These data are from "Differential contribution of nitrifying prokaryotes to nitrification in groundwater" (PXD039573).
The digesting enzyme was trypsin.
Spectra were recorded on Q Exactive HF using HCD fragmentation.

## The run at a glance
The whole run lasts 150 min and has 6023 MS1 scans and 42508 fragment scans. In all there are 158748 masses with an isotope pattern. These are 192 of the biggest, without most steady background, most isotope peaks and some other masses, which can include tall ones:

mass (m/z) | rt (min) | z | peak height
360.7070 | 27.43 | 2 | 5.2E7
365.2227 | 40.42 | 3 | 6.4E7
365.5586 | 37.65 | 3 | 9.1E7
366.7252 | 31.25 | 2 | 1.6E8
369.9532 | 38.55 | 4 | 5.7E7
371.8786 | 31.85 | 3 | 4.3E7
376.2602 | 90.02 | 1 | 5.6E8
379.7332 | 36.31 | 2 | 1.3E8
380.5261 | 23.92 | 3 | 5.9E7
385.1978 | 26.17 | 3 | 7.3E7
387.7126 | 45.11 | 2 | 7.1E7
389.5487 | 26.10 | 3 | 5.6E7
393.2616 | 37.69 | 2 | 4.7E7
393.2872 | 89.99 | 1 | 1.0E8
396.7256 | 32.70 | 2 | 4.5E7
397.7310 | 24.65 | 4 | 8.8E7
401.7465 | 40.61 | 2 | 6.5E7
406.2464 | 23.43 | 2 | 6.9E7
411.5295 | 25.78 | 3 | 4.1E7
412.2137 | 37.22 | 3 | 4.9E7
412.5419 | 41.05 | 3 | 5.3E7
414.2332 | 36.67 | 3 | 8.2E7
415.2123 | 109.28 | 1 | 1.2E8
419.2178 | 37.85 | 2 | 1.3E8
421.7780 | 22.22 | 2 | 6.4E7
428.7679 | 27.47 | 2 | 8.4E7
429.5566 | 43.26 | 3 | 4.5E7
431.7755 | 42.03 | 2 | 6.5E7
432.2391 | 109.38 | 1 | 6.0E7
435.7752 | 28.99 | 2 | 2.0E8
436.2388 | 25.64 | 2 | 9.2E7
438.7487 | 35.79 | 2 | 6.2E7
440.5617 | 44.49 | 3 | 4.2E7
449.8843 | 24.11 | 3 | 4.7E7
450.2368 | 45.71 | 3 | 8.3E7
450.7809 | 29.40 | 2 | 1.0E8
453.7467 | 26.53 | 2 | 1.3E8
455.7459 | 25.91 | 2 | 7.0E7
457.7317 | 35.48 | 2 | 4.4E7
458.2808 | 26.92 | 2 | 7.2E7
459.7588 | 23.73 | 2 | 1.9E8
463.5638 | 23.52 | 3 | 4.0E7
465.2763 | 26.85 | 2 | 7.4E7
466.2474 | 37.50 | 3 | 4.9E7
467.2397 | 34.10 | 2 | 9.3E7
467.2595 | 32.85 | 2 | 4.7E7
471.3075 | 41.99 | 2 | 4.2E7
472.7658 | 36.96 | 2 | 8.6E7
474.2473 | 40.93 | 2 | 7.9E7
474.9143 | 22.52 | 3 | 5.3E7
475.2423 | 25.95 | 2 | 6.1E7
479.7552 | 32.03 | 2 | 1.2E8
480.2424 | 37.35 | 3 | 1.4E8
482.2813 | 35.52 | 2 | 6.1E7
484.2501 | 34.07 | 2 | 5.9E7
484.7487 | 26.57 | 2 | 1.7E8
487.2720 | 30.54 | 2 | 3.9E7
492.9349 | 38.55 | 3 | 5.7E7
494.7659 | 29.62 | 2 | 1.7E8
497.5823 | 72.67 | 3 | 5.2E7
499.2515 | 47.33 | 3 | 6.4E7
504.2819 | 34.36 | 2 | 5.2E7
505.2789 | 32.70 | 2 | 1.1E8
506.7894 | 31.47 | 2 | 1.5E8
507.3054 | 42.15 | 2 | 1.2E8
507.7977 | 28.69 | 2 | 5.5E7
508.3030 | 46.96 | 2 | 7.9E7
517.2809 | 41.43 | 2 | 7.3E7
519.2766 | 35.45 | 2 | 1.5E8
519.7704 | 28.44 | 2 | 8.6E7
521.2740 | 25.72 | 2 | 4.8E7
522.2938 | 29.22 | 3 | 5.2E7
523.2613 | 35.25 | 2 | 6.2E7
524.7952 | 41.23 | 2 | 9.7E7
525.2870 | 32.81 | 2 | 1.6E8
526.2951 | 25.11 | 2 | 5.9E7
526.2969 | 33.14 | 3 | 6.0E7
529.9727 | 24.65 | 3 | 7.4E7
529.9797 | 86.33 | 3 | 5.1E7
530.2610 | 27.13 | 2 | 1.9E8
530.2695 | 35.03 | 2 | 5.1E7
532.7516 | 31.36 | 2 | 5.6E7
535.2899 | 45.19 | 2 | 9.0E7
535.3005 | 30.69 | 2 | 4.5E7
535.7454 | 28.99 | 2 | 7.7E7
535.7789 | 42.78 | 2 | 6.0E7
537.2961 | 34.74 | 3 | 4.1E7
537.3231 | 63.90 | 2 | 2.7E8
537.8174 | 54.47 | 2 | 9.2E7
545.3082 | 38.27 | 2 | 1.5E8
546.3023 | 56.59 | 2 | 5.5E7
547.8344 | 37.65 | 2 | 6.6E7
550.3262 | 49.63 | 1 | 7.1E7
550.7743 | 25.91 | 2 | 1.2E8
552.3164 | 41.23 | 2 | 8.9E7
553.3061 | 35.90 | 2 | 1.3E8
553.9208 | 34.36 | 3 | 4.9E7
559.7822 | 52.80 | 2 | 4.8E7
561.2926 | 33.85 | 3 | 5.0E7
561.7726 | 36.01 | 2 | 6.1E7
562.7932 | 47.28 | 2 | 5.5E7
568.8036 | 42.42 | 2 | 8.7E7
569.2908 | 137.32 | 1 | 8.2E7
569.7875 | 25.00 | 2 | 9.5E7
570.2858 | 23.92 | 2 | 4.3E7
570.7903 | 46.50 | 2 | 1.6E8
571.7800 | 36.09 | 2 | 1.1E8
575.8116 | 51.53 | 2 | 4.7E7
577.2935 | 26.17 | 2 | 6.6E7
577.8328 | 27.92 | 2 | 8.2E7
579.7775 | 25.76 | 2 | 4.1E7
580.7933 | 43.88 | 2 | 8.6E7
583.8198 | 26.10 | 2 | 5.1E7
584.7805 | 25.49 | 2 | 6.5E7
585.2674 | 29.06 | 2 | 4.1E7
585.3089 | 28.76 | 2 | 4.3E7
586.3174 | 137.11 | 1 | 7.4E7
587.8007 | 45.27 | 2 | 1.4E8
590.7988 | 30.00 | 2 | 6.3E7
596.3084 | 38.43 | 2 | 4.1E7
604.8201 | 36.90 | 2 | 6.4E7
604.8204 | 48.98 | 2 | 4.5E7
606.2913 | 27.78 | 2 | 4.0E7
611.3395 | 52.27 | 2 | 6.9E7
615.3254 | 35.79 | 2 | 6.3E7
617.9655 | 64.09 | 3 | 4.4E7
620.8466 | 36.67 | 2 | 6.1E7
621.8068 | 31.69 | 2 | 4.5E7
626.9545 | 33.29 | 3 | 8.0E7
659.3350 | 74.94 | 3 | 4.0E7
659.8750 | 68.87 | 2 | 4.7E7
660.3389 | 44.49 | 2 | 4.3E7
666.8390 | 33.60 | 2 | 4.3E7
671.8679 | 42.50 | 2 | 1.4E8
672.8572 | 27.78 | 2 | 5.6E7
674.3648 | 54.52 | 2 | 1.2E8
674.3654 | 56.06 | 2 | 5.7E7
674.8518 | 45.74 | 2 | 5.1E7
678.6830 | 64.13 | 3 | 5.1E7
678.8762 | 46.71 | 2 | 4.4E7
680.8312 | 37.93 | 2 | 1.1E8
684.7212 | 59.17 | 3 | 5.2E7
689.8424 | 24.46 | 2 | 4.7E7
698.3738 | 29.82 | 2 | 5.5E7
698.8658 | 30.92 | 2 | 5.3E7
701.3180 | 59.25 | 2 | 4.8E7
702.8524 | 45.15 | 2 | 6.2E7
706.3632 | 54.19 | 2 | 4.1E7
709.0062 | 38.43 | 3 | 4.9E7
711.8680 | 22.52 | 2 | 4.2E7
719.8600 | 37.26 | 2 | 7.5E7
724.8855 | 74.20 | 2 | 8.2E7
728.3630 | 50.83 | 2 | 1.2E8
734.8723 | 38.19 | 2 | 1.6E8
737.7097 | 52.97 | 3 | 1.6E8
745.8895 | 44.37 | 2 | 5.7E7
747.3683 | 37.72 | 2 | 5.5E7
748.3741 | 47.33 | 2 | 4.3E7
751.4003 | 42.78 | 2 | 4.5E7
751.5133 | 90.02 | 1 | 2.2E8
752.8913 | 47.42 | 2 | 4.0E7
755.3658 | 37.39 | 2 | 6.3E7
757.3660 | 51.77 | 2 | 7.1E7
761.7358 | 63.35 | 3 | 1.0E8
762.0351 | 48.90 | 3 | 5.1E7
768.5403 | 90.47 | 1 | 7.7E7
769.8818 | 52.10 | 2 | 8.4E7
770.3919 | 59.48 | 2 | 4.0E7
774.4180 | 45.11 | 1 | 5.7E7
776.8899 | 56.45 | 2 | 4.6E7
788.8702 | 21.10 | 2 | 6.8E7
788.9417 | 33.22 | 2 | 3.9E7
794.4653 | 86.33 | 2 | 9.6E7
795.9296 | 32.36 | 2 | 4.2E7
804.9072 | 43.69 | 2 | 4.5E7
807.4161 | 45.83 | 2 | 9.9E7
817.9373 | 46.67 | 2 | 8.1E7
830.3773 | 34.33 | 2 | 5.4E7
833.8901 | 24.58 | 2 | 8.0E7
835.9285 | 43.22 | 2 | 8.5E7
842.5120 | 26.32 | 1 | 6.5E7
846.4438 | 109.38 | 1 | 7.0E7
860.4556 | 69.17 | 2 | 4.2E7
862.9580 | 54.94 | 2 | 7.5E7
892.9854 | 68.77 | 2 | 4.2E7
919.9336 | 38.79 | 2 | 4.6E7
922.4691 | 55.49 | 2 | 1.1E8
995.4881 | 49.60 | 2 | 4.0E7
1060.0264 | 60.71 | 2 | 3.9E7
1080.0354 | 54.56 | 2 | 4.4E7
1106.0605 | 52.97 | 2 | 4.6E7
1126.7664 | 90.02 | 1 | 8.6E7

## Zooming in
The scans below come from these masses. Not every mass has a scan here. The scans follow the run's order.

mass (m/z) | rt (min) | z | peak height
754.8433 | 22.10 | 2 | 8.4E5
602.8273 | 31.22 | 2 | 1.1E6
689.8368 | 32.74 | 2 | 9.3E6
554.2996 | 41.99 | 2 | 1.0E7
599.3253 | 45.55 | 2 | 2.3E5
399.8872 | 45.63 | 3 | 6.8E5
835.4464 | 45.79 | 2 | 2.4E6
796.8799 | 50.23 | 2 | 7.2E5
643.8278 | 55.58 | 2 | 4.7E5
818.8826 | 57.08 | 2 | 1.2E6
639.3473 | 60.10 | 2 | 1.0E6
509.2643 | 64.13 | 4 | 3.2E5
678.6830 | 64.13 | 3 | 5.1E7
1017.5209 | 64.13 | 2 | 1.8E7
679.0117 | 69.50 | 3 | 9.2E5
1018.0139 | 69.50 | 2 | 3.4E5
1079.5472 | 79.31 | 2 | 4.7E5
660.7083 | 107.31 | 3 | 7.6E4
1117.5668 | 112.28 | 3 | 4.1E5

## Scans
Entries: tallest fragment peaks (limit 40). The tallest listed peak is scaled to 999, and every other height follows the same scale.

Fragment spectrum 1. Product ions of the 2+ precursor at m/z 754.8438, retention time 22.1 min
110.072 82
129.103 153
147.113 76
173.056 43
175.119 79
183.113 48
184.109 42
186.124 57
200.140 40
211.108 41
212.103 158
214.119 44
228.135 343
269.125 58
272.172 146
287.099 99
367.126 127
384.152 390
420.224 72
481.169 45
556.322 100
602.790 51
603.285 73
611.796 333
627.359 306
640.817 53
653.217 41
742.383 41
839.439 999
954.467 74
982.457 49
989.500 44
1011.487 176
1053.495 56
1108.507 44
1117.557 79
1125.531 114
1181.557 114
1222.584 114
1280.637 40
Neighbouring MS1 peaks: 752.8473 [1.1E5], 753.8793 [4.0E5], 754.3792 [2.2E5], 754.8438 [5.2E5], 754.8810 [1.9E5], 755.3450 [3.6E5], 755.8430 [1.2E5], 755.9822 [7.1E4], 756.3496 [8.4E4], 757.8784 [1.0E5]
Annotated peaks: y1 175.12, y2 272.17, y5 556.32, y6 627.36, y7 742.38, y8 839.44, y8^2 420.22, y9 954.47, y10 1011.49, y11 1125.53, y12 1222.58, y12^2 611.80, b2 173.06, b3 287.10, b4 384.15, y11-NH3 1108.51, y12-H2O^2 602.79, y12-NH3^2 603.29, b4-NH3 367.13, b5-NH3 481.17, b7-NH3 653.22, NP-CO internal 184.11, NL-CO internal 200.14, NP internal 212.10, NL internal 228.14, GNP internal 269.13
Top hit: DGNPNGDPDAGNLPR
Chance of being right: 99%

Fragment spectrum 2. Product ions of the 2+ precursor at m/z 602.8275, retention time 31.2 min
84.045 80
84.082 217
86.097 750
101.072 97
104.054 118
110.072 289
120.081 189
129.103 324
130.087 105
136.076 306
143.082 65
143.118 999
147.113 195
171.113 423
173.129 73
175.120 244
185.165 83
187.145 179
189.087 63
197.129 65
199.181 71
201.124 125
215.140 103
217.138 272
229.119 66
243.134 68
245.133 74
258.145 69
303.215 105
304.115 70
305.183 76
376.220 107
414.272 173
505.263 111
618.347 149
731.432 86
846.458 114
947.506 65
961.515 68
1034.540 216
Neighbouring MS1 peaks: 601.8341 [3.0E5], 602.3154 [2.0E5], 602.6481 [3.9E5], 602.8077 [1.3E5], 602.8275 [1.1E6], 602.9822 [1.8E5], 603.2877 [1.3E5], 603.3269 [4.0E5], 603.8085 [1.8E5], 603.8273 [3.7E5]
Annotated peaks: y1 147.11, y3 305.18, y4 376.22, y5 505.26, y6 618.35, y7 731.43, y8 846.46, y9 947.51, y10 1034.54, b2 171.11, b3 258.15, y1-H2O 129.10, y1-NH3 130.09, y2-NH3 201.12, a2 143.12, ST internal 189.09, IE-CO internal 215.14, DI internal 229.12, IE internal 243.13, STD internal 304.12, imm. E-H2O 84.05, imm. K-NH3 84.08, imm. L/I 86.10
Top hit: AVSTDIIEASAK
Chance of being right: 99%

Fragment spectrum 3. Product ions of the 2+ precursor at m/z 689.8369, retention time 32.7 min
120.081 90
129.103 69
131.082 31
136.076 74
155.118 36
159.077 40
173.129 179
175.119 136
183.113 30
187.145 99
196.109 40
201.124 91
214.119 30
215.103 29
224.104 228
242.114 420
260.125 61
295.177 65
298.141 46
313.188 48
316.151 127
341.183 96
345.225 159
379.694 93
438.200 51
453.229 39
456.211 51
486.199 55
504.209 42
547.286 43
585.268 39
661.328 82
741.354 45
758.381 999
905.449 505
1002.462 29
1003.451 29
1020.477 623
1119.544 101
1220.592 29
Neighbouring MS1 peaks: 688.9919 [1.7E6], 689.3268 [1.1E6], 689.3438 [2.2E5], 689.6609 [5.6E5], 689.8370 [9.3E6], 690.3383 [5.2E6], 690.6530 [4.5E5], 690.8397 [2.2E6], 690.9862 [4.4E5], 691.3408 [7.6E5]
Annotated peaks: y1 175.12, y3 345.23, y5 547.29, y6 661.33, y7 758.38, y7^2 379.69, y8 905.45, y8^2 453.23, y9 1020.48, y10 1119.54, y11 1220.59, b2 159.08, b3 260.13, y7-NH3 741.35, y9-H2O 1002.46, y9-NH3 1003.45, b3-H2O 242.11, b4-H2O 341.18, b5-H2O 456.21, a2 131.08, TV-CO internal 173.13, TV-H2O internal 183.11, TV internal 201.12, VD internal 215.10, TVD-H2O internal 298.14, TVD internal 316.15, imm. F 120.08
Top hit: GTTVDFPNSDAVR
Chance of being right: 99%

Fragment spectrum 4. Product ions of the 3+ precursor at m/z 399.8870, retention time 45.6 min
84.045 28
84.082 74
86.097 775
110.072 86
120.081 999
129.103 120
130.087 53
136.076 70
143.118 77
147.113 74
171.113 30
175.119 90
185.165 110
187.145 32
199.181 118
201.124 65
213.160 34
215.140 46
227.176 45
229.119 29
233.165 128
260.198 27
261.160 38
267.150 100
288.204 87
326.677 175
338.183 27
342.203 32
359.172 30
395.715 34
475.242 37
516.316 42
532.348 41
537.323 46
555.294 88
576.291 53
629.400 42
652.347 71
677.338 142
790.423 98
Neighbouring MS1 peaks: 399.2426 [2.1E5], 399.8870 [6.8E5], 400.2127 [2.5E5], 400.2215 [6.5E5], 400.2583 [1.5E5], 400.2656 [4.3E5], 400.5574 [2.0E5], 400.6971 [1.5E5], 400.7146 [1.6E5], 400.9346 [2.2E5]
Annotated peaks: y1 175.12, y2 338.18, y3 475.24, y4 576.29, y5 677.34, y6 790.42, y6^2 395.72, a2 267.15, LT-CO internal 187.15, IL-CO internal 199.18, LT internal 215.14, IL internal 227.18, FI-CO internal 233.17, FI internal 261.16, imm. L/I 86.10, imm. H 110.07, imm. F 120.08, imm. Y 136.08
Top hit: FFILTTHYR
Chance of being right: 99%

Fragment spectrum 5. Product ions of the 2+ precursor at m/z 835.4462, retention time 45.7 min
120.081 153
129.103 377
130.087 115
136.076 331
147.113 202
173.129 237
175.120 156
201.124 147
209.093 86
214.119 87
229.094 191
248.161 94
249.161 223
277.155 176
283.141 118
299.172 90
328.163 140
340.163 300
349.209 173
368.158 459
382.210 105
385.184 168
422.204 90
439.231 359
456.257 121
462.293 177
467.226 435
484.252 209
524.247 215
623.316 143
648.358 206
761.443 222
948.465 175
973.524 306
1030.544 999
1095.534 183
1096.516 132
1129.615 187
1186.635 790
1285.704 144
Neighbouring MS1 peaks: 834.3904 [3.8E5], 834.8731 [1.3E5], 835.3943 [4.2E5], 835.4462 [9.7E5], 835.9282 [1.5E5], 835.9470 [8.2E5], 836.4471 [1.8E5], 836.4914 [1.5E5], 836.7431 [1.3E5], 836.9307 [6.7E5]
Annotated peaks: y1 147.11, y2 248.16, y3 349.21, y4 462.29, y6 648.36, y7 761.44, y9 973.52, y10 1030.54, y11 1129.62, y12 1186.64, y13 1285.70, b3 214.12, b5 385.18, b6 484.25, y1-NH3 130.09, b5-NH3 368.16, b6-NH3 467.23, b7-NH3 524.25, b8-NH3 623.32, a2 129.10, a6 456.26, GGN internal 229.09, VGGN internal 328.16
Top hit: GVGGNVGVGPDLGEITTK
Chance of being right: 99%

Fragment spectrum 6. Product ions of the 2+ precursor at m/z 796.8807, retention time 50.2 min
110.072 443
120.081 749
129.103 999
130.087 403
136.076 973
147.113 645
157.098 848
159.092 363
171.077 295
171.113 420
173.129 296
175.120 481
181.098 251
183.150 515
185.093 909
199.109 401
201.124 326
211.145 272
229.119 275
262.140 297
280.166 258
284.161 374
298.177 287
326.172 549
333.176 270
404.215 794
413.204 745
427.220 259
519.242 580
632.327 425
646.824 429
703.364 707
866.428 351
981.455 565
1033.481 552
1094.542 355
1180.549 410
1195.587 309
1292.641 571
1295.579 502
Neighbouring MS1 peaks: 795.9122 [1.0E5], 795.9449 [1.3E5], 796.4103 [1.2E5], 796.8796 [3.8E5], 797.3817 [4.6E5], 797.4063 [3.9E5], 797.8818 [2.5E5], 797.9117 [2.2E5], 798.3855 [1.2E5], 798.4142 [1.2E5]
Annotated peaks: y1 147.11, y2 262.14, y3 333.18, y4 404.22, y5 519.24, y6 632.33, y7 703.36, y10 1033.48, y11 1180.55, y12 1295.58, b2 185.09, b3 298.18, b4 413.20, y1-H2O 129.10, y1-NH3 130.09, b3-H2O 280.17, a2 157.10, PL-CO internal 183.15, LD-CO internal 201.12, PL internal 211.15, LD internal 229.12, PLD internal 326.17, imm. F 120.08
Top hit: SPLDFSNEALDAADK
Chance of being right: 99%

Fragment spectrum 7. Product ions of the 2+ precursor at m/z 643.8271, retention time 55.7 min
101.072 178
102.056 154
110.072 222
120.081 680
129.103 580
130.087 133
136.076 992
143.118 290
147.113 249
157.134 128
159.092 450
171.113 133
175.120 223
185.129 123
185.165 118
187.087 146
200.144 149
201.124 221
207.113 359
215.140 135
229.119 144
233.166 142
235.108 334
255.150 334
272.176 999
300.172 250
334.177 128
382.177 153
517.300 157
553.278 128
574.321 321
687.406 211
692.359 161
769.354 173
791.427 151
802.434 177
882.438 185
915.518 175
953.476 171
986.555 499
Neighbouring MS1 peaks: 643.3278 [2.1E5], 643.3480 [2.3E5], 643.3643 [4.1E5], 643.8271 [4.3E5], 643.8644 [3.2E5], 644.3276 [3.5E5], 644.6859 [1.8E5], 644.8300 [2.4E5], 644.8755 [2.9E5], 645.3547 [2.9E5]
Annotated peaks: -
Top hit: unidentified

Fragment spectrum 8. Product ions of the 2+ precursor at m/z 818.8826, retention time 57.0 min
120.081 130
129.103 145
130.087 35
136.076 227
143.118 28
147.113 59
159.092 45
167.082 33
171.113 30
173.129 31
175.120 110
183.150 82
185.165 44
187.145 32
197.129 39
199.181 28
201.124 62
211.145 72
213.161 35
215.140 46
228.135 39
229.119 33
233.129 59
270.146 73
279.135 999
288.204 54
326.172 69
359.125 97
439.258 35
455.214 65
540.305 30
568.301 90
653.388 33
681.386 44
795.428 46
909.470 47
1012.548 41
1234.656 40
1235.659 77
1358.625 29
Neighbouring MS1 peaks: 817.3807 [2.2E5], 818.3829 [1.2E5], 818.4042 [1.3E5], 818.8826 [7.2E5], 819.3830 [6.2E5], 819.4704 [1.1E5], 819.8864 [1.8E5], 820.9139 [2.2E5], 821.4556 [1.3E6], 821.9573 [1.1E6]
Annotated peaks: y2 279.14, b2 211.15, b4 439.26, b5 568.30, b6 681.39, b7 795.43, b8 909.47, b12 1358.63, a2 183.15, a5 540.31, a6 653.39, LD-CO internal 201.12, LN internal 228.14, LD internal 229.12, PLD internal 326.17, PLDE internal 455.21, imm. Y 136.08
Top hit: LPLDELNNYDGNPY
Chance of being right: 99%

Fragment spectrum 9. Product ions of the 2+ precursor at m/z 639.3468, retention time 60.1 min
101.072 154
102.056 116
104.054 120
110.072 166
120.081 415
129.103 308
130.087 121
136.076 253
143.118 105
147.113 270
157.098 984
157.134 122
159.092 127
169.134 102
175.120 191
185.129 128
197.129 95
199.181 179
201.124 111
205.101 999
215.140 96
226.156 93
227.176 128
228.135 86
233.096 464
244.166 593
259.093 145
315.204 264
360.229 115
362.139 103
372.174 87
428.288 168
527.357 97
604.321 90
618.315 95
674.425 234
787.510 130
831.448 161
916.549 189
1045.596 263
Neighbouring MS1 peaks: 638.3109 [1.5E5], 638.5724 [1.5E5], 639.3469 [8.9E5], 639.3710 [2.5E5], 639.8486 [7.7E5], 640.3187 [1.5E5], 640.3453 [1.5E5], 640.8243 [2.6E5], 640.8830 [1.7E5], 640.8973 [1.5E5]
Annotated peaks: -
Top hit: no peptide assigned

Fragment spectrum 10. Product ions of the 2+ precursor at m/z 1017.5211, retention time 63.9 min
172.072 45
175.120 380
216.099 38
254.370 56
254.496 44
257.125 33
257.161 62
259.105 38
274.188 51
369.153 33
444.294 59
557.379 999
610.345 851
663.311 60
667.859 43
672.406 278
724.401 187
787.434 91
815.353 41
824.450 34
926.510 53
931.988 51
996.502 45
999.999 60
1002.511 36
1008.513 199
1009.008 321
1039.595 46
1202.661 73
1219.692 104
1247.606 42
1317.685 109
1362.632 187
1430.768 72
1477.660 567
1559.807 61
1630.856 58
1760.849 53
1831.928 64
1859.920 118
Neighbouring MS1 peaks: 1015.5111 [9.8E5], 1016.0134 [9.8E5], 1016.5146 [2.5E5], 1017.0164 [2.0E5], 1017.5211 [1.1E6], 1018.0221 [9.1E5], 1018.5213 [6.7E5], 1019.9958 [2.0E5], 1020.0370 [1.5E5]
Annotated peaks: y1 175.12, y2 274.19, y4 444.29, y5 557.38, y6 672.41, y7 787.43, y10 1219.69, y10^2 610.35, y11^2 667.86, y12^2 724.40, y16^2 931.99, b2 172.07, b3 259.11, b8 815.35, b11 1247.61, b12 1362.63, b13 1477.66, b16 1760.85, b17 1859.92, y2-NH3 257.16, y8-NH3 926.51, y9-NH3 1039.60, y10-NH3 1202.66, y11-NH3 1317.69, y12-NH3 1430.77, y13-NH3 1559.81, y14-NH3 1630.86, b4-H2O 369.15, a17 1831.93, prec-H2O^2 1008.51, prec-NH3^2 1009.01, SQ internal 216.10
Top hit: GNSQAELDYLRDDLGLVR
Chance of being right: 99%

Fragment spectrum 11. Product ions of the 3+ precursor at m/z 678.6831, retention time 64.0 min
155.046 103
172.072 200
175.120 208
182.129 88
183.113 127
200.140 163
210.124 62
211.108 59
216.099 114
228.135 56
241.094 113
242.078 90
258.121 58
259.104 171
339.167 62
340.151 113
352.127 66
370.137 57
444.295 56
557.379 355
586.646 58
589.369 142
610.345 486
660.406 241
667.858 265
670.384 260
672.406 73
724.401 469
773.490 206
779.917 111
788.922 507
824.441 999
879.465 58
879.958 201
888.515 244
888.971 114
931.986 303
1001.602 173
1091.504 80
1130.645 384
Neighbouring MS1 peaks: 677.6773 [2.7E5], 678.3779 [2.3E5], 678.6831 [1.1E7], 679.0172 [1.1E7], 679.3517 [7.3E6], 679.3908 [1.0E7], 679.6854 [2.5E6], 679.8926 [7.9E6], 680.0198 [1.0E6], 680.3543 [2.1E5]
Same neutral mass as scan 10, in a different charge state and at about the same time. The peaks in common include scan 10's y1, y4, y5, y6, y10^2, y11^2, y12^2 and y16^2.
Annotated peaks: y1 175.12, y4 444.30, y5 557.38, y6 672.41, y10^2 610.35, y11^2 667.86, y12^2 724.40, y13^2 788.92, y14^2 824.44, y16^2 931.99, b2 172.07, b3 259.10, b10 1091.50, y13-H2O^2 779.92, y15-H2O^2 879.47, y15-NH3^2 879.96, b2-NH3 155.05, b3-H2O 241.09, b3-NH3 242.08, b4-NH3 370.14, SQ internal 216.10
Top hit: GNSQAELDYLRDDLGLVR
Chance of being right: 99%

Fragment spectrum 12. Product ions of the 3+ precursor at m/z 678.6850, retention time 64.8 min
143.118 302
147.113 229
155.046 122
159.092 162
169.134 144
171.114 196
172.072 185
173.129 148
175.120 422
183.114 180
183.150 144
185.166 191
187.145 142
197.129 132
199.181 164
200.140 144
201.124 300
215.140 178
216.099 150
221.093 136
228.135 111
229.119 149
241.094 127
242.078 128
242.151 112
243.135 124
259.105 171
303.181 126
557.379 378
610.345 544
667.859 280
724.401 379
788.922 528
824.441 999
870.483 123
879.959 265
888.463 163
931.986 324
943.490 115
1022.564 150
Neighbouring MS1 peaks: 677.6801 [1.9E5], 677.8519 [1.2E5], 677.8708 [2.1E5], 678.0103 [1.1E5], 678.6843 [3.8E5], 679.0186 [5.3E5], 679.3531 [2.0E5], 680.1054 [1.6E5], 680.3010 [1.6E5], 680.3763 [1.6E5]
The same neutral mass as scan 10, at another charge. Recurring here: that scan's b2, b3, y1, y5, y10^2, y11^2, y12^2 and y16^2.
Annotated peaks: y1 175.12, y5 557.38, y10^2 610.35, y11^2 667.86, y12^2 724.40, y13^2 788.92, y14^2 824.44, y15^2 888.46, y16^2 931.99, b2 172.07, b3 259.11, y15-NH3^2 879.96, b2-NH3 155.05, b3-H2O 241.09, b3-NH3 242.08, LG-CO internal 143.12, LG internal 171.11, LD-CO internal 201.12, EL-CO internal 215.14, SQ internal 216.10, LD internal 229.12, EL internal 243.14
Top hit: GNSQAELDYLRDDLGLVR
Chance of being right: 99%

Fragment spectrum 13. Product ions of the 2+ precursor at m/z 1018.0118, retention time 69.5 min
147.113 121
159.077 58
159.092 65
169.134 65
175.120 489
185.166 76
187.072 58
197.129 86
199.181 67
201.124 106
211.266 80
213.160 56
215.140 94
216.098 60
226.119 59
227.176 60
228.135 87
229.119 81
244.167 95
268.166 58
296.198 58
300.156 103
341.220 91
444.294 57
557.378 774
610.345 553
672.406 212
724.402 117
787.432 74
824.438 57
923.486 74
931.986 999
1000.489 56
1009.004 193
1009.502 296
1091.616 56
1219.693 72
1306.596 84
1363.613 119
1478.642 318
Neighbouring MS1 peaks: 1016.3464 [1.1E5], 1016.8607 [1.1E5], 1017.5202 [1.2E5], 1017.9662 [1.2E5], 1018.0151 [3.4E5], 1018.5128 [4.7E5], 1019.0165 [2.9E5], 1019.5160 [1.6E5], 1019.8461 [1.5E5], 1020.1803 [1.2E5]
Compared with scan 12, the neutral mass is about 0.98 Da heavier. Recurring here: that scan's y1, y5, y10^2, y12^2, y14^2 and y16^2.
Annotated peaks: y1 175.12, y4 444.29, y5 557.38, y6 672.41, y7 787.43, y10 1219.69, y10^2 610.35, y12^2 724.40, y14^2 824.44, y16^2 931.99, b12 1363.61, b13 1478.64, prec-H2O^2 1009.00, prec-NH3^2 1009.50, LV-CO internal 185.17, LD-CO internal 201.12, LV internal 213.16, SQ internal 216.10, LD internal 229.12
Top hit: GN(deam)SQAELDYLRDDLGLVR
Chance of being right: 98%

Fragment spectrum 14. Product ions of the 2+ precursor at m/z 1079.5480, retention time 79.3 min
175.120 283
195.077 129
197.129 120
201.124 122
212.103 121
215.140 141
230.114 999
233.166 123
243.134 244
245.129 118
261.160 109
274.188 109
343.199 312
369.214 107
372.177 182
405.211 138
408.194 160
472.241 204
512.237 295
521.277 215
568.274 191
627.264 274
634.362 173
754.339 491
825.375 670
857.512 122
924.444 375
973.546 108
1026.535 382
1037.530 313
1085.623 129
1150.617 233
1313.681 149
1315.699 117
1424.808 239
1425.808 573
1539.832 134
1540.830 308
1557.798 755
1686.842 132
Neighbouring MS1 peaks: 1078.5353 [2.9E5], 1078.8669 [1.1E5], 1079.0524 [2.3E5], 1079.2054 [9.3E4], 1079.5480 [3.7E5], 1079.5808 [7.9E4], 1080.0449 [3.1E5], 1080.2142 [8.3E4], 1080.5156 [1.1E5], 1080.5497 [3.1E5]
Annotated peaks: y4 405.21, y5 568.27, y7 754.34, y8 825.38, y9 924.44, y10 1037.53, y11 1150.62, y12 1313.68, y14 1557.80, y15 1686.84, b2 230.11, b3 343.20, b4 472.24, b2-H2O 212.10, b11-H2O 1315.70, LE-CO internal 215.14, LE internal 243.13, PF internal 245.13, LEE internal 372.18, PFY internal 408.19, PFYL internal 521.28, PFYLL internal 634.36
Top hit: TQLEEPFYLLVAGEYNSGK
Chance of being right: 99%

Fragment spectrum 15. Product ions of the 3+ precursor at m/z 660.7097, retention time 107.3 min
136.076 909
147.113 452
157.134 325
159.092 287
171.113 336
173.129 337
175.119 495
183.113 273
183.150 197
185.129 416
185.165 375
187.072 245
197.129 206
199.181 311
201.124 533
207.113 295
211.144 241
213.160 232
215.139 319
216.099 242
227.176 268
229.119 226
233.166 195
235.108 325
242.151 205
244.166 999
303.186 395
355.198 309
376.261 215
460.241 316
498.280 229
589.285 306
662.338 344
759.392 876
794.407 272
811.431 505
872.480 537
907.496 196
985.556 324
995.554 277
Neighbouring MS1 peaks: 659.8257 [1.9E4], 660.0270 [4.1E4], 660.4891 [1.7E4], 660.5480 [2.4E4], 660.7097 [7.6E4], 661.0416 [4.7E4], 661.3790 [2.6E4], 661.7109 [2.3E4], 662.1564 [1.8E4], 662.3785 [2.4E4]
Annotated peaks: -
Top hit: unidentified

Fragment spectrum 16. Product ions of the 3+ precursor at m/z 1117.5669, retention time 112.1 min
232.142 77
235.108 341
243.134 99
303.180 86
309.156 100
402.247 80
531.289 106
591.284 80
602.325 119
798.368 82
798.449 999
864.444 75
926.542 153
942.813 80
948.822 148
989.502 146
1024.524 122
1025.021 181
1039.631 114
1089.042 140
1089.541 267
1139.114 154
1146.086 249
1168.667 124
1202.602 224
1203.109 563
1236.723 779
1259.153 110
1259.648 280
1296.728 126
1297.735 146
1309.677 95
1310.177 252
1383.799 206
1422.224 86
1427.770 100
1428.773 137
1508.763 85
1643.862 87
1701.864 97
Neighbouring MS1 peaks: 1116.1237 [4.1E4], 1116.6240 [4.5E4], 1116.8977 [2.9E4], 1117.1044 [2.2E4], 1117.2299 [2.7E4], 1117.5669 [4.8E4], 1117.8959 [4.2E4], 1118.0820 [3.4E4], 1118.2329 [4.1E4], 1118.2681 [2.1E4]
Annotated peaks: -
Top hit: unidentified

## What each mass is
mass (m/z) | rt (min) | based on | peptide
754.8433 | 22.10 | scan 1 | DGNPNGDPDAGNLPR
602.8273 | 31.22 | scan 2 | AVSTDIIEASAK
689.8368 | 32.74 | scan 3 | GTTVDFPNSDAVR
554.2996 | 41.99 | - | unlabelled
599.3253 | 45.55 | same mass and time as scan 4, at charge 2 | FFILTTHYR
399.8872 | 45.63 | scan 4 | FFILTTHYR
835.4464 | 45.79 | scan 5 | GVGGNVGVGPDLGEITTK
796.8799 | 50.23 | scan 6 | SPLDFSNEALDAADK
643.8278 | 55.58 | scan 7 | unlabelled
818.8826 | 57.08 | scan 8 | LPLDELNNYDGNPY
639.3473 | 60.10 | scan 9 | unlabelled
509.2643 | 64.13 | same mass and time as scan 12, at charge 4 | GNSQAELDYLRDDLGLVR
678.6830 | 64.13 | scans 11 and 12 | GNSQAELDYLRDDLGLVR
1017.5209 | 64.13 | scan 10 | GNSQAELDYLRDDLGLVR
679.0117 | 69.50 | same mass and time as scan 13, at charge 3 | GN(deam)SQAELDYLRDDLGLVR
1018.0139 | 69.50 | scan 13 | GN(deam)SQAELDYLRDDLGLVR
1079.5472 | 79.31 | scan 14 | TQLEEPFYLLVAGEYNSGK
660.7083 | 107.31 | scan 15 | unlabelled
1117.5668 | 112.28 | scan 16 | unlabelled